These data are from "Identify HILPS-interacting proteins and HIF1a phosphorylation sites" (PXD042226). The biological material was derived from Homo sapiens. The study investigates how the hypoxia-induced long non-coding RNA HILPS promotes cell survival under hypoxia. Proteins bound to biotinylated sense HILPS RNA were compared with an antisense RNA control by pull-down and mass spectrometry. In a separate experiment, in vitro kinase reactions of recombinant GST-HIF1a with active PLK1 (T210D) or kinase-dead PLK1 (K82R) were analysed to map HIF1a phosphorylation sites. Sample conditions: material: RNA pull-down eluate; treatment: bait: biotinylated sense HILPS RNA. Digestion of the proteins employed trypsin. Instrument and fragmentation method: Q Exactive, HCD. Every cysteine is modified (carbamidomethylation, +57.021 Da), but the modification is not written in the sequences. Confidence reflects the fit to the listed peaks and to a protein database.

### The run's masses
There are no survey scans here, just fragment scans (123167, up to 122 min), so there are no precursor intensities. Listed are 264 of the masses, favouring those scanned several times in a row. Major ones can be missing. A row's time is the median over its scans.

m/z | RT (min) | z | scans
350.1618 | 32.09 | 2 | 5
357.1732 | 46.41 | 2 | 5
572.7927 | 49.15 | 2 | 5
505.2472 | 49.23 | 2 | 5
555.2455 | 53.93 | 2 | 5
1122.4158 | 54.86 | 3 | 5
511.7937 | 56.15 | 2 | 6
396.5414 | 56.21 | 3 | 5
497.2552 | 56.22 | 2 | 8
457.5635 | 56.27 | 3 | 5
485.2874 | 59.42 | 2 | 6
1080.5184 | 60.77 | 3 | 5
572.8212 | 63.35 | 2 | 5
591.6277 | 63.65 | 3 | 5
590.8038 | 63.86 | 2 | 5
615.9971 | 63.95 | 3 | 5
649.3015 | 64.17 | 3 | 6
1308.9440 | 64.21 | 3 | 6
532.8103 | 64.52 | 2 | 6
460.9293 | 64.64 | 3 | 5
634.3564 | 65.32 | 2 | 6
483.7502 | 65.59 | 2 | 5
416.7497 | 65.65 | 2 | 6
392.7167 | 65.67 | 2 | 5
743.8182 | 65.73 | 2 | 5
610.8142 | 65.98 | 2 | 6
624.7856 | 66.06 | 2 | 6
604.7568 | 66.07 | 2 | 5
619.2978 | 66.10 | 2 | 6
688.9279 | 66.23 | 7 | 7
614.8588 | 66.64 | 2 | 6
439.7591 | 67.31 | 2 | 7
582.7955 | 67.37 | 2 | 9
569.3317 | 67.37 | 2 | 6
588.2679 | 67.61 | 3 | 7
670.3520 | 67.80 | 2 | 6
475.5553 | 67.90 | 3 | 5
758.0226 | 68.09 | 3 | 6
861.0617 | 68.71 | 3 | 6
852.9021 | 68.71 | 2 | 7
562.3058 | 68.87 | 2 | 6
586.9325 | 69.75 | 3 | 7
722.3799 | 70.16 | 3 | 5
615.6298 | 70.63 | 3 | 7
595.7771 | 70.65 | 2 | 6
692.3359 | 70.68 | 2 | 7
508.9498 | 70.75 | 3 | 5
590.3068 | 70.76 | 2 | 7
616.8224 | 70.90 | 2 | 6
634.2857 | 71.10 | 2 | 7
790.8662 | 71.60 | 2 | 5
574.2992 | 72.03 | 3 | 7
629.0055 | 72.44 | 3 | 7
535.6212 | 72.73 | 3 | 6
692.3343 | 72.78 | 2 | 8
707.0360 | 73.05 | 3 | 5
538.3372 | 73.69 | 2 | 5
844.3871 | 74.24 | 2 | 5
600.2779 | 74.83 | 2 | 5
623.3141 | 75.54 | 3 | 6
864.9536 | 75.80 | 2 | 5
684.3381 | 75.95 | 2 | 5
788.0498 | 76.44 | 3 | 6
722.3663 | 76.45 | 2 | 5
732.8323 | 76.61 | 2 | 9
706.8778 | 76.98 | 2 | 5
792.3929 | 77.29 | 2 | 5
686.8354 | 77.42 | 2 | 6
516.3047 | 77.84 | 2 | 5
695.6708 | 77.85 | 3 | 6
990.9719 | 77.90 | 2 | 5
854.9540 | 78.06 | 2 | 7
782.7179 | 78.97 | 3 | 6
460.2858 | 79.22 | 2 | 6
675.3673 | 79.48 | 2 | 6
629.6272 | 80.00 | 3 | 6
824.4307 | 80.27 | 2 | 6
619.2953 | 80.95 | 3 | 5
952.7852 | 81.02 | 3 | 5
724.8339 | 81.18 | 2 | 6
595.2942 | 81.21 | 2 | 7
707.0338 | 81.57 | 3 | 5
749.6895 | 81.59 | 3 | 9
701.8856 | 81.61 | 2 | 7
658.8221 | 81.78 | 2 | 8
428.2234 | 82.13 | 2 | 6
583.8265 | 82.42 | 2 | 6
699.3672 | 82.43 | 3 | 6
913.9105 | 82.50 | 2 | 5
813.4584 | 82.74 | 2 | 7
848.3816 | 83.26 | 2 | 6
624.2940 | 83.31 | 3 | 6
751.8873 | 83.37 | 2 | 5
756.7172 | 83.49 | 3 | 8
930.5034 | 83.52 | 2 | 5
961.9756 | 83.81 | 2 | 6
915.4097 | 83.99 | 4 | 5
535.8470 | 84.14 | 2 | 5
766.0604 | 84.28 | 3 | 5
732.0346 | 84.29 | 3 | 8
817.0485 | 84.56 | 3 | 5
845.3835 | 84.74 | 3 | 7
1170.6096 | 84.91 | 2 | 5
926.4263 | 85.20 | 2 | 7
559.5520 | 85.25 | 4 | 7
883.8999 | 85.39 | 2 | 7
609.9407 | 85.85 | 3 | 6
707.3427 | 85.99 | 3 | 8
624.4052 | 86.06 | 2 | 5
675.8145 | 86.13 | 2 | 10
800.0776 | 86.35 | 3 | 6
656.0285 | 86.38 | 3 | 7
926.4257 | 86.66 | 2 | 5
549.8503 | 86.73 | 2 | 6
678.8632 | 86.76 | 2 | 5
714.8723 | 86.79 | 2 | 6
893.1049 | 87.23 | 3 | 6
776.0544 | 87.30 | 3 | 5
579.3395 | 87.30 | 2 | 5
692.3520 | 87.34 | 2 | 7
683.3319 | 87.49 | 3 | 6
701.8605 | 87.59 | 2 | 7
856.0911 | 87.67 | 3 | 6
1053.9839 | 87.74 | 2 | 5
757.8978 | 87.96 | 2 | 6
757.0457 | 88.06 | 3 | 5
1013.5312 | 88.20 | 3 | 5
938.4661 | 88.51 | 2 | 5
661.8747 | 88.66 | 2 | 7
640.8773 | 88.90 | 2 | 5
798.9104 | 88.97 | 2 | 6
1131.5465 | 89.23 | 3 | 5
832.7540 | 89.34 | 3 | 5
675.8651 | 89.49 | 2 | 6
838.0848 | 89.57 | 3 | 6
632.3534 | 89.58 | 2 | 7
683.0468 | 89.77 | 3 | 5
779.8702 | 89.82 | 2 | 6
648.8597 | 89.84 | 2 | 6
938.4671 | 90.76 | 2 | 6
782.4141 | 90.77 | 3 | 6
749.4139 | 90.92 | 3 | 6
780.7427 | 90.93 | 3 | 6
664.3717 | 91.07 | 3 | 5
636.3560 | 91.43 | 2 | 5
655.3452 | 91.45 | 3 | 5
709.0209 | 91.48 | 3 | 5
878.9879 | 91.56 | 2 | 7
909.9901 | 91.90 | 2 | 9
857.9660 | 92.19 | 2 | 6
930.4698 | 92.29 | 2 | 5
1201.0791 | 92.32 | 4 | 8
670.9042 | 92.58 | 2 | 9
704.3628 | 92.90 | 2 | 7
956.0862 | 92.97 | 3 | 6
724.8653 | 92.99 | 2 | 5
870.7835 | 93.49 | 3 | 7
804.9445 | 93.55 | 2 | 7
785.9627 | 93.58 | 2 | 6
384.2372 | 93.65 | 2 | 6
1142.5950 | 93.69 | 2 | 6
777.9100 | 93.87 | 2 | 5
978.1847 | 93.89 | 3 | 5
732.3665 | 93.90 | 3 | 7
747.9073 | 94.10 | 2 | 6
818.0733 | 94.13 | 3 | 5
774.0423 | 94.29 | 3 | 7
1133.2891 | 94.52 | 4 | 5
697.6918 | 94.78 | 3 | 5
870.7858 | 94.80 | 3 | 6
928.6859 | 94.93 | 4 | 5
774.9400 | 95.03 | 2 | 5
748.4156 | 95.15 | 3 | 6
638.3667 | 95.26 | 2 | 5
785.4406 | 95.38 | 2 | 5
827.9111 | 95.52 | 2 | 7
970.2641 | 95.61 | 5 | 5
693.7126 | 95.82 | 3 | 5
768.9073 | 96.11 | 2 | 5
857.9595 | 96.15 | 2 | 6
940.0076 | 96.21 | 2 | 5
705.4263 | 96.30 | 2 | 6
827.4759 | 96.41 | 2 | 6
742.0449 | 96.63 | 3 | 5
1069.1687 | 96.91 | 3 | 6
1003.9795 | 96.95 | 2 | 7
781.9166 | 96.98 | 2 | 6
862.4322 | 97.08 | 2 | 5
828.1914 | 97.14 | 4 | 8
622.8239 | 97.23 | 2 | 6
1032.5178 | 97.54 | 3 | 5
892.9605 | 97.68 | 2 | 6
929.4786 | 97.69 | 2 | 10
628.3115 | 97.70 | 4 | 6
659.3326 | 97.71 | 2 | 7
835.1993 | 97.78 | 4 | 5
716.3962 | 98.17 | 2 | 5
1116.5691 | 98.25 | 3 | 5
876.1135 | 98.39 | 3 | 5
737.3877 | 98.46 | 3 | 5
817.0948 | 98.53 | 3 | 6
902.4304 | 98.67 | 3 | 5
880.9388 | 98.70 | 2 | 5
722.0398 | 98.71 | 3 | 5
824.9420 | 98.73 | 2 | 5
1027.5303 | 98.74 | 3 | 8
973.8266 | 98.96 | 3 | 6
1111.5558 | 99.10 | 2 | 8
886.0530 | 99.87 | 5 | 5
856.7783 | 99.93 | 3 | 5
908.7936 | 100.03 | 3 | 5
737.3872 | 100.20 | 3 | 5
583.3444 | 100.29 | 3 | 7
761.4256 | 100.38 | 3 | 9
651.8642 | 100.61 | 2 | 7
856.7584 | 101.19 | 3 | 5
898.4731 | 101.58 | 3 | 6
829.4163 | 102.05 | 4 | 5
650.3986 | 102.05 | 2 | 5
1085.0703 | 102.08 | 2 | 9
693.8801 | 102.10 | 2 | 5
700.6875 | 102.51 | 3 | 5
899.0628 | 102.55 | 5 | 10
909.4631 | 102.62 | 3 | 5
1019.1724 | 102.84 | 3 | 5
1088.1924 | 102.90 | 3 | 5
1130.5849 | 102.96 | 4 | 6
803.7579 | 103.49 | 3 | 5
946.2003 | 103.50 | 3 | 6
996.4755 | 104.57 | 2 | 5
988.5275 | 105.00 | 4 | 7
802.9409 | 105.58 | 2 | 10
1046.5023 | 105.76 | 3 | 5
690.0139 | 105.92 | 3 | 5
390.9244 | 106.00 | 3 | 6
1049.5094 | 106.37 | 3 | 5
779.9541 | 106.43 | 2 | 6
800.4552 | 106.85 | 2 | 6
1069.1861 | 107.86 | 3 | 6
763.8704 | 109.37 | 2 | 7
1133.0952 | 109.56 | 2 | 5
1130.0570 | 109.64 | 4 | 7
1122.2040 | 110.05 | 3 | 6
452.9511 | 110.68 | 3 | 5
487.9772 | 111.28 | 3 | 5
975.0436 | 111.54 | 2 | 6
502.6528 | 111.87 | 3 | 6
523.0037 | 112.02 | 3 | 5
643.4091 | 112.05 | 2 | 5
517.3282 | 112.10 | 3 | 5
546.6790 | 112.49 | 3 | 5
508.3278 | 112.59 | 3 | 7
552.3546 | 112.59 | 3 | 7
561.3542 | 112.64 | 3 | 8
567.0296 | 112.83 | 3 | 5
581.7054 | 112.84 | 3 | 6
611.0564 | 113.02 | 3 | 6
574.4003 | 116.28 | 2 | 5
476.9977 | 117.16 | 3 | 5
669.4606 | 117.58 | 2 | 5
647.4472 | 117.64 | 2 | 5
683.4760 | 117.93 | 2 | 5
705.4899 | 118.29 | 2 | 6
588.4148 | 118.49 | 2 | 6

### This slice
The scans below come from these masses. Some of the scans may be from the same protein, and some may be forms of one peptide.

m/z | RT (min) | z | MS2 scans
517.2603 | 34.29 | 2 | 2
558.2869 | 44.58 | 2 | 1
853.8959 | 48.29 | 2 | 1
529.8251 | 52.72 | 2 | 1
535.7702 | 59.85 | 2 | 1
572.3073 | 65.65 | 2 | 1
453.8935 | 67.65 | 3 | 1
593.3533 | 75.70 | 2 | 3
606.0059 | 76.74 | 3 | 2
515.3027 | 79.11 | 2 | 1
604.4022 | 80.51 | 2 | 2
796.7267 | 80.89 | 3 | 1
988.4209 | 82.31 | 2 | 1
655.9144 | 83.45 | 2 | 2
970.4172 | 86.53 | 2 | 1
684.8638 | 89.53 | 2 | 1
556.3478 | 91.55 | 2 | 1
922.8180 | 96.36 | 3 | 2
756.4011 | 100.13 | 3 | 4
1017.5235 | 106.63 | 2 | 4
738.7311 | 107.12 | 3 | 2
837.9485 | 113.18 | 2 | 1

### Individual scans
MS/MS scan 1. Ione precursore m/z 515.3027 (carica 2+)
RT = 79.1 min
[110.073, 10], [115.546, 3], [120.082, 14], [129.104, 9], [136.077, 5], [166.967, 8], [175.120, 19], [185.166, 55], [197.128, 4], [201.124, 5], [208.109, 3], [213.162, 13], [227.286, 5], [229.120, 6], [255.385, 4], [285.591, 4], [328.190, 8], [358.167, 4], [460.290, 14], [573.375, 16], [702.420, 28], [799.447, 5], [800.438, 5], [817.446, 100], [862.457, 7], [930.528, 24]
Putative peptide: VLDELTLAR, probability 99%
Source protein: Keratin, type I cytoskeletal 14 (KRT14, P02533) (or a close relative), a common contaminant
Peaks accounted for: y1 = 175.120, a2 = 185.166, int. LD-CO = 201.124, b2 = 213.162, int. LD = 229.120, b3 = 328.190, y4 = 460.290, y5 = 573.375, y6 = 702.420, y7 = 817.446, y8 = 930.528

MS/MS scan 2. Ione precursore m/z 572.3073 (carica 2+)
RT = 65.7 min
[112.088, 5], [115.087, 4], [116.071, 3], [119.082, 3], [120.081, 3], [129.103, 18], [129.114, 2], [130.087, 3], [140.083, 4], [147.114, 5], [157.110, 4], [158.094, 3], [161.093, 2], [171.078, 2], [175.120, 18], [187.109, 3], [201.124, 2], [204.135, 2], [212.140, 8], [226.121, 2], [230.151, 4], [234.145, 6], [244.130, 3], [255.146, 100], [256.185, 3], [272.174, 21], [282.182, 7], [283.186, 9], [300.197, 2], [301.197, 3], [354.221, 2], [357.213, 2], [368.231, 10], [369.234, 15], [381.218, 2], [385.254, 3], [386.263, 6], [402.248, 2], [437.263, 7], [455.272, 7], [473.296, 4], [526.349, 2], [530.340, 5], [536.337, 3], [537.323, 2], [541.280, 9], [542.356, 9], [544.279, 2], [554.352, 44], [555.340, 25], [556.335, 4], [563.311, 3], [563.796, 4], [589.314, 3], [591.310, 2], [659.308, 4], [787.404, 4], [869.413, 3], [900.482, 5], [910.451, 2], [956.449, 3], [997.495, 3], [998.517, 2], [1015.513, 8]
Putative peptide: KDLKDYFSK, probability 90%
Source protein: Heterogeneous nuclear ribonucleoprotein D0 (HNRNPD, Q14103)
Peaks accounted for: immonium F = 120.081, y1-H2O = 129.103, y1-NH3 = 130.087, y1 = 147.114, b2-H2O = 226.121, y2 = 234.145, b2 = 244.130, b3 = 357.213, y3 = 381.218, y4 = 544.279, parent-H2O^2 = 563.311, parent-NH3^2 = 563.796, y5 = 659.308, y6 = 787.404, y7 = 900.482, b8 = 997.495, y8 = 1015.513

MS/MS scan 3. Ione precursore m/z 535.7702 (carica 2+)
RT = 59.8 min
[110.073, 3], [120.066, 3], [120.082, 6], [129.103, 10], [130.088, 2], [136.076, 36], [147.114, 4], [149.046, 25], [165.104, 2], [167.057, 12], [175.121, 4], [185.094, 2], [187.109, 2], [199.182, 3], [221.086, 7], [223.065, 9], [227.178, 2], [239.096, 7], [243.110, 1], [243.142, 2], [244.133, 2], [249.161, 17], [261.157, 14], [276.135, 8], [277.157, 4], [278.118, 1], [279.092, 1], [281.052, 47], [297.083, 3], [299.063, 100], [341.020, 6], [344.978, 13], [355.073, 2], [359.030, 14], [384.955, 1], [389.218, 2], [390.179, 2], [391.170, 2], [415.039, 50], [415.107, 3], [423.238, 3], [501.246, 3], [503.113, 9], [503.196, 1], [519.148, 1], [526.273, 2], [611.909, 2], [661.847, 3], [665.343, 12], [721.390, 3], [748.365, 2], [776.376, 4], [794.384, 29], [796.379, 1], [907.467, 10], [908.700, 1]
Putative peptide: YLENQTFR, probability 75%; another sequence or form, probability 25%
Source protein: Kinesin-like protein KIF2A (KIF2A, O00139), if the peptide is right
Peaks accounted for: immonium F = 120.082, immonium Y = 136.076, y1 = 175.121, a2 = 249.161, b2 = 277.157, y3 = 423.238, y5 = 665.343, y6-H2O = 776.376, y6 = 794.384, y7 = 907.467

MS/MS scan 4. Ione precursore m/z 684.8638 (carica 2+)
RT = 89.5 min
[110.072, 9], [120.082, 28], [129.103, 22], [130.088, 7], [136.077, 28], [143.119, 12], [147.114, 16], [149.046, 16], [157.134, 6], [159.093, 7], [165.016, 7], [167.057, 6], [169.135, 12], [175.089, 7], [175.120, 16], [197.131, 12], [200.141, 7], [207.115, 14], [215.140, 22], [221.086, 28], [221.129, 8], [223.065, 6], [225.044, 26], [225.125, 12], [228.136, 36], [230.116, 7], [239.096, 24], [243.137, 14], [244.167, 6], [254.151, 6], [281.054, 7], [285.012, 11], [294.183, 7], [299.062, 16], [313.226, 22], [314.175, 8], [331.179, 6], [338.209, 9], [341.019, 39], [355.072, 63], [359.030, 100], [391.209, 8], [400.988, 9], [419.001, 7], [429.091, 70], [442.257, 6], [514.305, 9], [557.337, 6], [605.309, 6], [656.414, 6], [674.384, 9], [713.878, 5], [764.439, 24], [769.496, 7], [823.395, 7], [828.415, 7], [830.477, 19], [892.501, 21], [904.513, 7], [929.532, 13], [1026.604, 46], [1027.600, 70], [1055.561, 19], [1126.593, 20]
Putative peptide: ELAYQTFEVLR, probability 99%
Source protein: Probable ATP-dependent RNA helicase DDX10 (DDX10, Q13206)
Peaks accounted for: immonium F = 120.082, immonium Y = 136.077, y1 = 175.120, a2 = 215.140, b2-H2O = 225.125, b2 = 243.137, b3 = 314.175, b5 = 605.309, y6 = 764.439, y7 = 892.501, y8 = 1055.561, y9 = 1126.593

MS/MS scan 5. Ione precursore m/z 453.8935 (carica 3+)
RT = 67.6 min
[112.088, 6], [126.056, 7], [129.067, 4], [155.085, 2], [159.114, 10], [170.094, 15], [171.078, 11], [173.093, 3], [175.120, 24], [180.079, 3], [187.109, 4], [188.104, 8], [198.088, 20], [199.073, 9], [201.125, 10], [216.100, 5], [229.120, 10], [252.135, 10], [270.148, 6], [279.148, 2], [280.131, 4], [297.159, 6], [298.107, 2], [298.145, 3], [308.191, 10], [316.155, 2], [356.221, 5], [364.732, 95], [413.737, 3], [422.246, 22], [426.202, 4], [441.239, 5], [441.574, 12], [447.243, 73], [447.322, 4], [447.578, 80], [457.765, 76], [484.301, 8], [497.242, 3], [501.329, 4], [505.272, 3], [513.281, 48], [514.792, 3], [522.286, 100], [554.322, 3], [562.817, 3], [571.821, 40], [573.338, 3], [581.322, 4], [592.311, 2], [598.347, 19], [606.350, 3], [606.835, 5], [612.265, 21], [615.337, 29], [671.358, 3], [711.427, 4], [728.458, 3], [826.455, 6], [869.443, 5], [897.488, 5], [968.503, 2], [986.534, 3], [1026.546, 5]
Putative peptide: not identified

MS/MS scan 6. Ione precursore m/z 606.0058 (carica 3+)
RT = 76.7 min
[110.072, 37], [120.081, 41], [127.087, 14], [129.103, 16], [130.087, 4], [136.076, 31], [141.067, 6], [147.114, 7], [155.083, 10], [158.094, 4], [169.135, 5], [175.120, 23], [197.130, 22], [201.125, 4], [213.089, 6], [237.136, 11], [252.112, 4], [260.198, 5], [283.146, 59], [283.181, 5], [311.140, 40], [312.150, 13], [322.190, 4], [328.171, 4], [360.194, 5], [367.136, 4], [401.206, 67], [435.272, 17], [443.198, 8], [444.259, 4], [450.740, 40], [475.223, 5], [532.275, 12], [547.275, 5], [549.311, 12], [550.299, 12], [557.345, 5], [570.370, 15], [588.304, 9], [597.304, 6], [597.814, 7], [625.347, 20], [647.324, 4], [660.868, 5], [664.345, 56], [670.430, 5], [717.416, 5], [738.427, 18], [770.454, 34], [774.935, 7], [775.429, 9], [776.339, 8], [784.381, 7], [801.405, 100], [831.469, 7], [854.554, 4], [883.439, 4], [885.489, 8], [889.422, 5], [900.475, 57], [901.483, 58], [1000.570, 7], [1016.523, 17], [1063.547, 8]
Putative peptide: GPLDLHEQKDIPGGVLK, probability 90%
Source protein: Cullin-7 (CUL7, Q14999)
Peaks accounted for: immonium H = 110.072, a2 = 127.087, y1-H2O = 129.103, y1-NH3 = 130.087, y1 = 147.114, b2 = 155.083, y2 = 260.198, y6 = 570.370, y12^2 = 660.868, y13^2 = 717.416, y14^2 = 774.935, y15^2 = 831.469
Probably co-isolated: FYVHNDIFR, charge 2, m/z 605.81; its peaks: y1 = 175.120, b2 = 311.140, y2 = 322.190, y3 = 435.272, b4 = 547.275, y5 = 664.345, b6 = 776.339, y6 = 801.405, b7 = 889.422, y7 = 900.475, y8 = 1063.547

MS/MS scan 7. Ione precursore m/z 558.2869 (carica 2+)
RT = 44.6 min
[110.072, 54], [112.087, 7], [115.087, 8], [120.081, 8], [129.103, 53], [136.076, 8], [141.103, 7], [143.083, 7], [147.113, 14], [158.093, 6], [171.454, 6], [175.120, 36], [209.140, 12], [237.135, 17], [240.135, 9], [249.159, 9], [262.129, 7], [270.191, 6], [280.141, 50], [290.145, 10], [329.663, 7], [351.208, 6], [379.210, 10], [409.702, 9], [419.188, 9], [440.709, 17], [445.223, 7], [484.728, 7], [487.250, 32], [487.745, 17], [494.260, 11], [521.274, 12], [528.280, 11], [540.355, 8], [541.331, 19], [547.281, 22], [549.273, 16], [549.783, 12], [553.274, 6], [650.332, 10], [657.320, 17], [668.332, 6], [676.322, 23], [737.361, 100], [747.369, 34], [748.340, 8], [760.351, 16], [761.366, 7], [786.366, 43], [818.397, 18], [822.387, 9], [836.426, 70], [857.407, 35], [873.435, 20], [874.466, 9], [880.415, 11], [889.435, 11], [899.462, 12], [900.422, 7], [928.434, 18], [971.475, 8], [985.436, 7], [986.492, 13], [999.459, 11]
Putative peptide: AAHVSEQFAR, probability 99%
Source protein: Cullin-7 (CUL7, Q14999)
Peaks accounted for: immonium H = 110.072, immonium R-NH3 = 112.087, a2 = 115.087, immonium F = 120.081, b2 = 143.083, y1-NH3 = 158.093, y1 = 175.120, b3-H2O = 262.129, b3 = 280.141, b4 = 379.210, y8^2 = 487.250, y4 = 521.274, parent-H2O^2 = 549.273, y5 = 650.332, y6 = 737.361, y7 = 836.426
Probably co-isolated: RLEEEEAAAEKEDR, charge 3, m/z 558.94; its peaks: b2 = 270.191, y2 = 290.145, y3 = 419.188, b4 = 528.280, b5 = 657.320, y6 = 747.369, b6 = 786.366, b7 = 857.407, y8 = 889.435

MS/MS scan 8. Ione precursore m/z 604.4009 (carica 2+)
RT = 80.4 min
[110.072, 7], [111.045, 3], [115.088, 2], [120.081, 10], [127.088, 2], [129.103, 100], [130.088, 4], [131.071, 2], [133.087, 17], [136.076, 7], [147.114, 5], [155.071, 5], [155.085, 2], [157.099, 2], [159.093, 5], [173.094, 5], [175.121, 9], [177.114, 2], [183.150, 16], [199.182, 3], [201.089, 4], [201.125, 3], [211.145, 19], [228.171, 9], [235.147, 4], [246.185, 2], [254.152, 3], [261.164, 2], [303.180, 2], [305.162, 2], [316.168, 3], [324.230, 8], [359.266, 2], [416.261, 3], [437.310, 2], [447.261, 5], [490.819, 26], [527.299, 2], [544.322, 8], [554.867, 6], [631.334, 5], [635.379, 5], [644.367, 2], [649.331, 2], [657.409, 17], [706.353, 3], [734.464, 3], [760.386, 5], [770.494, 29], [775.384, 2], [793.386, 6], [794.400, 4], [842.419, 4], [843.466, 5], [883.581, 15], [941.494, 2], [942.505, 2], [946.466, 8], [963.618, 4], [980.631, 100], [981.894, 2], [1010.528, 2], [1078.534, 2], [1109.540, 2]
Putative peptide: VKPLLLQLQR, probability 99%
Source protein: Cullin-7 (CUL7, Q14999)
Peaks accounted for: y1 = 175.121, b2-NH3 = 211.145, b2 = 228.171, y2 = 303.180, b6-NH3^2 = 324.230, y3 = 416.261, y8^2 = 490.819, y4-NH3 = 527.299, y4 = 544.322, y9^2 = 554.867, y5 = 657.409, y6 = 770.494, y7 = 883.581, y8-NH3 = 963.618, y8 = 980.631

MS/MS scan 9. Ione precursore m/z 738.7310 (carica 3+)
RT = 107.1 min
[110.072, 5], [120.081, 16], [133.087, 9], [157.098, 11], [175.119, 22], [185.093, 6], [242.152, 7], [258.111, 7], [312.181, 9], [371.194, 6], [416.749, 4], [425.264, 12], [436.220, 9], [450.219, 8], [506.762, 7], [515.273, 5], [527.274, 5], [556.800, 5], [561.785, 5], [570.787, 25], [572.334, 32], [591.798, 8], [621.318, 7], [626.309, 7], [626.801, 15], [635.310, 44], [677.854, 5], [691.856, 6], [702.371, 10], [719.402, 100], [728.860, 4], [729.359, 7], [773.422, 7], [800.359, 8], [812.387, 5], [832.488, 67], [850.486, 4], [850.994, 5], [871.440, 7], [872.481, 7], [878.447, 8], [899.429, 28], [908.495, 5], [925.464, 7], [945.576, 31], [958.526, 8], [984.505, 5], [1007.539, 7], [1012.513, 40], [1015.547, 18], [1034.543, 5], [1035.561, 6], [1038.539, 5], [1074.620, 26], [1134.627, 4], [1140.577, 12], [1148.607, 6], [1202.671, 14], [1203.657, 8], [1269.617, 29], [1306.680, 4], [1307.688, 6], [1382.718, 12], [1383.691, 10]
Putative peptide: SPNTDREVLQELIFFLHR, probability 99%
Source protein: Cullin-7 (CUL7, Q14999)
Peaks accounted for: immonium H = 110.072, immonium F = 120.081, a2 = 157.098, y1 = 175.119, b2 = 185.093, int. LQ = 242.152, int. QE = 258.111, y2 = 312.181, int. LQE = 371.194, y6^2 = 416.749, y3 = 425.264, b8^2 = 450.219, b9^2 = 506.762, b10-H2O^2 = 561.785, b10^2 = 570.787, y4 = 572.334, b11-H2O^2 = 626.309, b11-NH3^2 = 626.801, b11^2 = 635.310, b12^2 = 691.856, y5-NH3 = 702.371, y5 = 719.402, b7 = 800.359, y6 = 832.488, y13^2 = 850.486, y13^2 13C = 850.994, b8 = 899.429, y7 = 945.576, y15^2 = 958.526, b9 = 1012.513, y16^2 = 1015.547, y8 = 1074.620, b10 = 1140.577, y9 = 1202.671, b11 = 1269.617, b12 = 1382.718

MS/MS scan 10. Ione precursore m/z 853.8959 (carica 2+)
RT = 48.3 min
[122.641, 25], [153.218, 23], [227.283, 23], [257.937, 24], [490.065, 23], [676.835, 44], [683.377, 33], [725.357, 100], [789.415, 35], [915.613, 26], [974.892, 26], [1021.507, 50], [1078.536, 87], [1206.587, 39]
Putative peptide: no peptide assigned

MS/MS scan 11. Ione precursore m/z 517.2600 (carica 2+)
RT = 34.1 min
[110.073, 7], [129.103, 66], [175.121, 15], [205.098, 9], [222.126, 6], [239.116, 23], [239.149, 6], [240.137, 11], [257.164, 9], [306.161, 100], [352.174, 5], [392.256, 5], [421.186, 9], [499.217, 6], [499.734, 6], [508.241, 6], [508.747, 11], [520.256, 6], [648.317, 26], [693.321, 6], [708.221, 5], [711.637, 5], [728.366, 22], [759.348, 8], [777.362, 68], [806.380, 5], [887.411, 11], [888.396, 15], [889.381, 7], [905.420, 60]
Putative peptide: KQVDEQMR, probability 98%
Source protein: SLIT and NTRK-like protein 6 (SLITRK6, Q9H5Y7)
Peaks accounted for: y1 = 175.121, b2-H2O = 239.149, b2-NH3 = 240.137, b2 = 257.164, y2 = 306.161, parent-NH3^2 = 508.747, b6 = 728.366, y6-H2O = 759.348, y6 = 777.362, y7-H2O = 887.411, y7-NH3 = 888.396, y7 = 905.420

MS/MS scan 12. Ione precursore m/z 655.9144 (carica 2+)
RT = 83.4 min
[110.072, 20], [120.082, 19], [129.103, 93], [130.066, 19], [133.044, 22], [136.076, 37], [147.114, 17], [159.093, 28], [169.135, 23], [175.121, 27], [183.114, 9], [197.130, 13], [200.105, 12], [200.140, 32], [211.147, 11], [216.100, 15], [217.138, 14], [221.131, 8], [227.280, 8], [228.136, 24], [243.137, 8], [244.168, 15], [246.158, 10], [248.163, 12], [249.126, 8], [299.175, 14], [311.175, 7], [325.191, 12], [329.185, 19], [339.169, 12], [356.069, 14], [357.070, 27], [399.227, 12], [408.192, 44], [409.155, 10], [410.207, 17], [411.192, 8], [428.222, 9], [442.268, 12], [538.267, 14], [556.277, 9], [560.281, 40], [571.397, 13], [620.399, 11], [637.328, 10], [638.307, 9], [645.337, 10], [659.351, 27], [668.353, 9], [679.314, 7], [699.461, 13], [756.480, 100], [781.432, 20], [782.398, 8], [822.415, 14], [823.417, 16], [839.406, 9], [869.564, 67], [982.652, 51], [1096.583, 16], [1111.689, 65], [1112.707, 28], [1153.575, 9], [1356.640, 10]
Putative peptide: AKELLGQGLLLR, probability 99%
Source protein: Eukaryotic translation initiation factor 3 subunit C-like protein (EIF3CL, B5ME19) (or a close relative)
Peaks accounted for: y1 = 175.121, b2-NH3 = 183.114, b2 = 200.140, int. LGQ = 299.175, b3-H2O = 311.175, b3 = 329.185, b8^2 = 399.227, b4 = 442.268, y5 = 571.397, y11^2 = 620.399, y6 = 699.461, y7 = 756.480, y8 = 869.564, y9 = 982.652, y10 = 1111.689

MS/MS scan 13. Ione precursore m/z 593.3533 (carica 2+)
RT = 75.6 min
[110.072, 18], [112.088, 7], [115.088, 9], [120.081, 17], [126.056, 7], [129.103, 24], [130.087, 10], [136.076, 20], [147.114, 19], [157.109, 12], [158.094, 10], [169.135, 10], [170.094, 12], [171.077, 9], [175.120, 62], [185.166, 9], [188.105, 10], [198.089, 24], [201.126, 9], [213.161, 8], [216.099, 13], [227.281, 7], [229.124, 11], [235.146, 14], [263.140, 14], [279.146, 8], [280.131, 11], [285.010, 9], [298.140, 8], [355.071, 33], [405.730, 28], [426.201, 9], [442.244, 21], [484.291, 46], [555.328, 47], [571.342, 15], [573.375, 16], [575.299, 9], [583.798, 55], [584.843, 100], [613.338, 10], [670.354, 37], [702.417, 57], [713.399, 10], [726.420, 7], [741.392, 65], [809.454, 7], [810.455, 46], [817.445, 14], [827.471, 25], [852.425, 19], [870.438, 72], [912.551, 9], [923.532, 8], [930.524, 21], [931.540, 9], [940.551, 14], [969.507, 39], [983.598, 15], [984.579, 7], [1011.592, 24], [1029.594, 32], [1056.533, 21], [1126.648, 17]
Relative to scan 1, this peptide measures about 156.10 Da heavier. Recurring here: scan 1's y1, y5, y6, y7 and y8. Moved by the same mass: that scan's b3 to 484.291 (b4 here).
Putative peptide: RVLDELTLAR, probability 99%
Source protein: Keratin, type I cytoskeletal 14 (KRT14, P02533) (or a close relative), a common contaminant
Peaks accounted for: immonium R-NH3 = 112.088, y1-H2O = 157.109, y1-NH3 = 158.094, y1 = 175.120, b4 = 484.291, y5 = 573.375, parent-NH3^2 = 584.843, b5 = 613.338, y6 = 702.417, b6 = 726.420, b7-H2O = 809.454, y7 = 817.445, b7 = 827.471, a8 = 912.551, b8-NH3 = 923.532, y8 = 930.524, b8 = 940.551, a9 = 983.598, b9 = 1011.592, y9 = 1029.594

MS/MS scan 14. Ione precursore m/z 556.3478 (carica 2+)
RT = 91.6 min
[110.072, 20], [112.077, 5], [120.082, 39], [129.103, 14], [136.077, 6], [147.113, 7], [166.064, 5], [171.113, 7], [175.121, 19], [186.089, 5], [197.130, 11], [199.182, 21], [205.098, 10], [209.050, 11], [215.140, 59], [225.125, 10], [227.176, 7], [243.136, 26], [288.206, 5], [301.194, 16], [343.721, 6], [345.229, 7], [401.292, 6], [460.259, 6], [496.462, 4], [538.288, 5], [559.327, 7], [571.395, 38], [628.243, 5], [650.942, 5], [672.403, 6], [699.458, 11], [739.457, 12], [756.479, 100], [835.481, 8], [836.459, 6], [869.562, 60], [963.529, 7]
Relative to scan 12, the neutral mass is about 199.13 Da lighter. Shared peaks include that scan's y1, y5, y6, y7 and y8. Shifted by that mass: scan 12's b4 to 243.136 (b2 here).
Putative peptide: ELLGQGLLLR, probability 99%
Source protein: Eukaryotic translation initiation factor 3 subunit C-like protein (EIF3CL, B5ME19) (or a close relative)
Peaks accounted for: int. LG = 171.113, y1 = 175.121, int. GQ = 186.089, int. LL-CO = 199.182, a2 = 215.140, b2-H2O = 225.125, int. LL = 227.176, b2 = 243.136, y2 = 288.206, y3 = 401.292, y5 = 571.395, y6 = 699.458, y7-NH3 = 739.457, y7 = 756.479, y8 = 869.562

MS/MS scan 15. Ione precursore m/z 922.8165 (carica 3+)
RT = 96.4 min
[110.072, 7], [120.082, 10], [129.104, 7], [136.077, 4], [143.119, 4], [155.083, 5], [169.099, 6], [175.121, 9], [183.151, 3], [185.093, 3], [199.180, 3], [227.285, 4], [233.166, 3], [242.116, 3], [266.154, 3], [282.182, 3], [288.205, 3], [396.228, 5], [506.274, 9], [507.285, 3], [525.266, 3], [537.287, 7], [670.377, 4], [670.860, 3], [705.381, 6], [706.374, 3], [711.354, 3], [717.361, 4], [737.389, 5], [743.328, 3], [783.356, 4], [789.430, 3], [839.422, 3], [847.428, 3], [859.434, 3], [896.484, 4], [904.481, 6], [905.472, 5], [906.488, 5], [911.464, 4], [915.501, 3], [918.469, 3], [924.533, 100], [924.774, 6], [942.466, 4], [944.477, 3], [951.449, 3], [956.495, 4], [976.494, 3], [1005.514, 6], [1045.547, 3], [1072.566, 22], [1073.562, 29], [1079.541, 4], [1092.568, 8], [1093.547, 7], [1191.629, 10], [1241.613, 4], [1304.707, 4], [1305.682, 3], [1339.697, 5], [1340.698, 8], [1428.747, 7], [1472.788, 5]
Putative peptide: SPGSIFQPQLADVSPGLPAAQAQPSFR, probability 90%
Source protein: Cullin-7 (CUL7, Q14999)
Peaks accounted for: immonium F = 120.082, y1 = 175.121, b2 = 185.093, b3 = 242.116, int. LPA = 282.182, y4 = 506.274, y13^2 = 670.377, y6 = 705.381, b7 = 717.361, y17-H2O^2 = 847.428, y8 = 904.481, b9 = 942.466, y10 = 1072.566, y10 13C = 1073.562, b12 = 1241.613, y13 = 1339.697, b13 = 1340.698

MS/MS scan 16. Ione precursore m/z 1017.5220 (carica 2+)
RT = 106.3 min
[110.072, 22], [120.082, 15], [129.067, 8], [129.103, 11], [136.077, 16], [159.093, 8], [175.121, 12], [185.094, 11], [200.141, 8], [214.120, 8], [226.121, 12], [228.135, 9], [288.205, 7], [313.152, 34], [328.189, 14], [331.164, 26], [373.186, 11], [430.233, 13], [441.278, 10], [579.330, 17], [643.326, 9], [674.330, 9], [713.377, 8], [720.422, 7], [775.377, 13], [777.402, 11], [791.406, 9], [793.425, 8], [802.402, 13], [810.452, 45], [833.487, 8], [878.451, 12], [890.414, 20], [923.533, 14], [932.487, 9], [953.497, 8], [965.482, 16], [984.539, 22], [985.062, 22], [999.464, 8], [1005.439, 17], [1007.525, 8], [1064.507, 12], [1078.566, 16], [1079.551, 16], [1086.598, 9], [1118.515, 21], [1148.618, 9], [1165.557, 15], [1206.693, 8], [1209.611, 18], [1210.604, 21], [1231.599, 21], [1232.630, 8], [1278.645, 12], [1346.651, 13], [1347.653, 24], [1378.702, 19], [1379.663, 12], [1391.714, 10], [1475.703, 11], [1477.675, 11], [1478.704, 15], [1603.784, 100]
Putative peptide: VLDLLMHMLSSPDYQIR as its M+3 isotope, probability 90%
Source protein: Cullin-7 (CUL7, Q14999)
Peaks accounted for: immonium H = 110.072, immonium Y = 136.077, y1 = 175.121, y2 = 288.205, b3 = 328.189, b4 = 441.278, y4 = 579.330, y6 = 791.406, y7 = 878.451, b8 = 953.497, y8 = 965.482, parent-NH3^2 = 1007.525, y9 = 1078.566, y10 = 1209.611, y10 13C = 1210.604, y11 = 1346.651, y11 13C = 1347.653, y12 = 1477.675

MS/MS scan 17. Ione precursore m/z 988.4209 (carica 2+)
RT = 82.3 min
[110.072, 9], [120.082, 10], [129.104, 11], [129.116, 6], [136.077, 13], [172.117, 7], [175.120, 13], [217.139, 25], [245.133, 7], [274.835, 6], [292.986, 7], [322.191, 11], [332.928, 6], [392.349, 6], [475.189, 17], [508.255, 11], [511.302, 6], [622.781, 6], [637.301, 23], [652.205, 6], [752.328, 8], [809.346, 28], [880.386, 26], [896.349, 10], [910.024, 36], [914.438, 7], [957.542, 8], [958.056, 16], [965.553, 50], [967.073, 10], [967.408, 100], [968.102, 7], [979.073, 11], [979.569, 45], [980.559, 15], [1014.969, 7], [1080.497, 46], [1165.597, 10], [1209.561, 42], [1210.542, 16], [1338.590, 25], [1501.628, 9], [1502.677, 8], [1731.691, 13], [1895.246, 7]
Putative peptide: MLDDYEEISAGDEGEFR, probability 99%
Source protein: Cullin-7 (CUL7, Q14999) (or a close relative)
Peaks accounted for: immonium F = 120.082, immonium R = 129.116, immonium Y = 136.077, y1 = 175.120, a2 = 217.139, b2 = 245.133, y2 = 322.191, b4 = 475.189, y4 = 508.255, y5 = 637.301, y6 = 752.328, y7 = 809.346, y8 = 880.386, b7 = 896.349, y9 = 967.408, y10 = 1080.497, y11 = 1209.561, y12 = 1338.590, y13 = 1501.628, y15 = 1731.691

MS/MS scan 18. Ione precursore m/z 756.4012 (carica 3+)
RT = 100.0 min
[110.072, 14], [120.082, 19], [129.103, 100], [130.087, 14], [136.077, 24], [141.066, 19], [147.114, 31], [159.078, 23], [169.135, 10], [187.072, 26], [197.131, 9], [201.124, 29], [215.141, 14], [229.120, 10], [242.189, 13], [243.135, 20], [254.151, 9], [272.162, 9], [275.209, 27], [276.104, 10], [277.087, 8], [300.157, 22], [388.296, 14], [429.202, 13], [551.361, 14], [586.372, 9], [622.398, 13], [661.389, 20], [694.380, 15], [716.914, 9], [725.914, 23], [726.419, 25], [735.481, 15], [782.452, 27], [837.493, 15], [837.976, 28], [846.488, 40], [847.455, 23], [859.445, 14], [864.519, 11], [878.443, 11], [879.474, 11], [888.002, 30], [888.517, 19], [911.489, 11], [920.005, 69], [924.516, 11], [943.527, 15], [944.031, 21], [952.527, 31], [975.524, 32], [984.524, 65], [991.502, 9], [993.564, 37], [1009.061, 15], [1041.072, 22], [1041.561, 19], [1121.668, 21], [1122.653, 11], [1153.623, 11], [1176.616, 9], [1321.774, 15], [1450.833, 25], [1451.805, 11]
Putative peptide: ADLEM[+15.9949]QIESLKEELAYLKK, probability 99%
Source protein: Keratin, type I cytoskeletal 14 (KRT14, P02533) (or a close relative), a common contaminant
Peaks accounted for: y1-H2O = 129.103, y1-NH3 = 130.087, immonium Y = 136.077, y1 = 147.114, a2 = 159.078, b2 = 187.072, int. SL = 201.124, int. LE-CO = 215.141, int. DL = 229.120, int. LK = 242.189, int. LE = 243.135, a3 = 272.162, y2 = 275.209, int. M[+15.9949]Q = 276.104, int. EM[+15.9949] = 277.087, b3 = 300.157, y3 = 388.296, b4 = 429.202, y4 = 551.361, y5 = 622.398, y11^2 = 661.389, y17^3 = 694.380, y12-H2O^2 = 716.914, y12^2 = 725.914, y12^2 13C = 726.419, y6 = 735.481, y13^2 = 782.452, y14-H2O^2 = 837.493, y14-NH3^2 = 837.976, y14^2 = 846.488, y7 = 864.519, y15-CH4SO^2 = 888.002, y15-NH3^2 = 911.489, y15^2 = 920.005, y16-CH4SO^2 = 952.527, y16-H2O^2 = 975.524, y16^2 = 984.524, y8 = 993.564, y17^2 = 1041.072, y9 = 1121.668, y11 = 1321.774, y12 = 1450.833

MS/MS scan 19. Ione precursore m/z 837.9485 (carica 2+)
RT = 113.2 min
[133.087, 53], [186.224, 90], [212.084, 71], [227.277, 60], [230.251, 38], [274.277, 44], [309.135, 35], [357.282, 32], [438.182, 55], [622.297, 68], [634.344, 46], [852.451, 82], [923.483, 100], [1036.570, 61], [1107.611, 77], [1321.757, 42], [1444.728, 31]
Putative peptide: PNAVADAIAQKYNATK, probability 75%; another sequence or form, probability 25%
Source protein: Probable RNA-binding protein 19 (RBM19, Q9Y4C8), if the peptide is right
Peaks accounted for: y7 = 852.451, y8 = 923.483, y9 = 1036.570, y10 = 1107.611

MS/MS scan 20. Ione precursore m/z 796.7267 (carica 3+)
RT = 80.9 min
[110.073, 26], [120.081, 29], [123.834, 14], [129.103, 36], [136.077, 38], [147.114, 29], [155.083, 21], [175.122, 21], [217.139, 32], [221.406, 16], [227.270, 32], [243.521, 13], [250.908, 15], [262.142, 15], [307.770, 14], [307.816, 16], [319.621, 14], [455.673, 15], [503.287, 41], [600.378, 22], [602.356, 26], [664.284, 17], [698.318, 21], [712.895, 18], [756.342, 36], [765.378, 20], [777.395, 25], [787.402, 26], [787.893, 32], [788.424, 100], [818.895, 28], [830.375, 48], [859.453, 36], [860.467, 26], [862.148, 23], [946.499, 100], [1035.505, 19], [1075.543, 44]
Putative peptide: MLGEDGQVIGPSQESAGEVGALDK as its M+1 isotope, probability 90%
Source protein: Cullin-7 (CUL7, Q14999)
Peaks accounted for: y1-H2O = 129.103, y1 = 147.114, int. GP = 155.083, a2 = 217.139, y2 = 262.142, y5 = 503.287, y6 = 602.356, y8 = 788.424, b8 = 830.375, y9 = 859.453, y10 = 946.499, y11 = 1075.543

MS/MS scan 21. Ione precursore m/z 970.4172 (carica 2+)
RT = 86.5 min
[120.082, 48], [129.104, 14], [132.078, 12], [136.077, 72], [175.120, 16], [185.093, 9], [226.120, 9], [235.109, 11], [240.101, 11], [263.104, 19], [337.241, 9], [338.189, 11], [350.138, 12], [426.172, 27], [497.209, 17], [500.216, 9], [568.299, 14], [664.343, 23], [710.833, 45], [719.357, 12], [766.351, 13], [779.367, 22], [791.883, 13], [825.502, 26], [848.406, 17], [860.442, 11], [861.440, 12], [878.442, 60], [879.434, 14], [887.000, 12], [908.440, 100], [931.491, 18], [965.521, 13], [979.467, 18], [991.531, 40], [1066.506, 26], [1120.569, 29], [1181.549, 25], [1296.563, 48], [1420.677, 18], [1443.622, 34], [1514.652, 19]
Putative peptide: FDYAFDDSAPNEMVYR, probability 99%
Source protein: Kinesin-like protein KIF2A (KIF2A, O00139)
Peaks accounted for: immonium F = 120.082, immonium Y = 136.077, y1 = 175.120, a2 = 235.109, b2 = 263.104, y2 = 338.189, int. DYA = 350.138, b3 = 426.172, b4 = 497.209, y4 = 568.299, y7 = 908.440, y8 = 979.467, y9 = 1066.506, y10 = 1181.549, y11 = 1296.563, y12 = 1443.622, y13 = 1514.652

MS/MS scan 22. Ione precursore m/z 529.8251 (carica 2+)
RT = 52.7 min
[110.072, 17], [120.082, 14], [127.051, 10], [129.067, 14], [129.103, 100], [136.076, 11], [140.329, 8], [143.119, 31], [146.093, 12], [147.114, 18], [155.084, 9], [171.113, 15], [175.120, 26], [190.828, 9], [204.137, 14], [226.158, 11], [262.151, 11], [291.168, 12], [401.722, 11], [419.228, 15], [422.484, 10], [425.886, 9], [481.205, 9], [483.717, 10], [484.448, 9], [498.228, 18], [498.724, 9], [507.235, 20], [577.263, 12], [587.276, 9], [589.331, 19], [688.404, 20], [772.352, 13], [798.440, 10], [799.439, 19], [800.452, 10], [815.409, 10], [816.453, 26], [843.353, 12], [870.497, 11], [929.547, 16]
Putative peptide: KIQVGLGASGK as its M+1 isotope, probability 99%
Source protein: Cullin-7 (CUL7, Q14999)
Peaks accounted for: y1-H2O = 129.103, y1 = 147.114, y2 = 204.137, y3 = 291.168, y5 = 419.228, y7 = 589.331, y8 = 688.404, y9-NH3 = 799.439, y10 = 929.547

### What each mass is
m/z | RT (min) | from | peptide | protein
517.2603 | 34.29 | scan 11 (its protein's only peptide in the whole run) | KQVDEQMR | SLITRK6 (rests on one peptide)
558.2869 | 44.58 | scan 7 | AAHVSEQFAR | CUL7
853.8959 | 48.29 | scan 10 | not assigned | -
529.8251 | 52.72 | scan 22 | KIQVGLGASGK as its M+1 isotope | CUL7
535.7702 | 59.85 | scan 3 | YLENQTFR (uncertain) | KIF2A, if the peptide is right
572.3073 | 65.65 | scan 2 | KDLKDYFSK | HNRNPD
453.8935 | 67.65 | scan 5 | not assigned | -
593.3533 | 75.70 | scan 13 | RVLDELTLAR | KRT14 (or a close relative), a contaminant
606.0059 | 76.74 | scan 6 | GPLDLHEQKDIPGGVLK | CUL7
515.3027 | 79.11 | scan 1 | VLDELTLAR | KRT14 (or a close relative), a contaminant
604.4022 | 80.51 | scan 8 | VKPLLLQLQR | CUL7
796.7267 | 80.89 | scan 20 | MLGEDGQVIGPSQESAGEVGALDK as its M+1 isotope | CUL7
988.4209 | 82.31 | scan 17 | MLDDYEEISAGDEGEFR | CUL7 (or a close relative)
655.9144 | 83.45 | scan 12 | AKELLGQGLLLR | EIF3CL (or a close relative)
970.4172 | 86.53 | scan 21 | FDYAFDDSAPNEMVYR | KIF2A
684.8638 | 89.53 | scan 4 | ELAYQTFEVLR | DDX10
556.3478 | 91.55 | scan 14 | ELLGQGLLLR | EIF3CL (or a close relative)
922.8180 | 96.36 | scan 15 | SPGSIFQPQLADVSPGLPAAQAQPSFR | CUL7
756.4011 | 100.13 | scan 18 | ADLEM[+15.9949]QIESLKEELAYLKK | KRT14 (or a close relative), a contaminant
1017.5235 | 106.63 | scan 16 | VLDLLMHMLSSPDYQIR as its M+3 isotope | CUL7
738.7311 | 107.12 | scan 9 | SPNTDREVLQELIFFLHR | CUL7
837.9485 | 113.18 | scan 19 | PNAVADAIAQKYNATK (uncertain) | RBM19, if the peptide is right

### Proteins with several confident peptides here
- Scans 1, 13 and 18: 3 peptides of Keratin, type I cytoskeletal 14 (KRT14, P02533), a common contaminant. These scans cover residues 223-251 of its 472 residues. 2 of the peptides could also come from a close relative.
- Scans 6, 7, 8, 9, 15, 16, 17, 20 and 22: 9 peptides of Cullin-7 (CUL7, Q14999). These scans cover residues 81-104, 162-178, 326-352, 385-401, 652-661, 717-734, 1213-1222, 1339-1349 and 1510-1526 of its 1698 residues. 1 of the peptides could also come from a close relative.
- Scans 12 and 14: 2 peptides of Eukaryotic translation initiation factor 3 subunit C-like protein (EIF3CL, B5ME19). These scans cover residues 643-654 of its 914 residues. Each could also come from a close relative.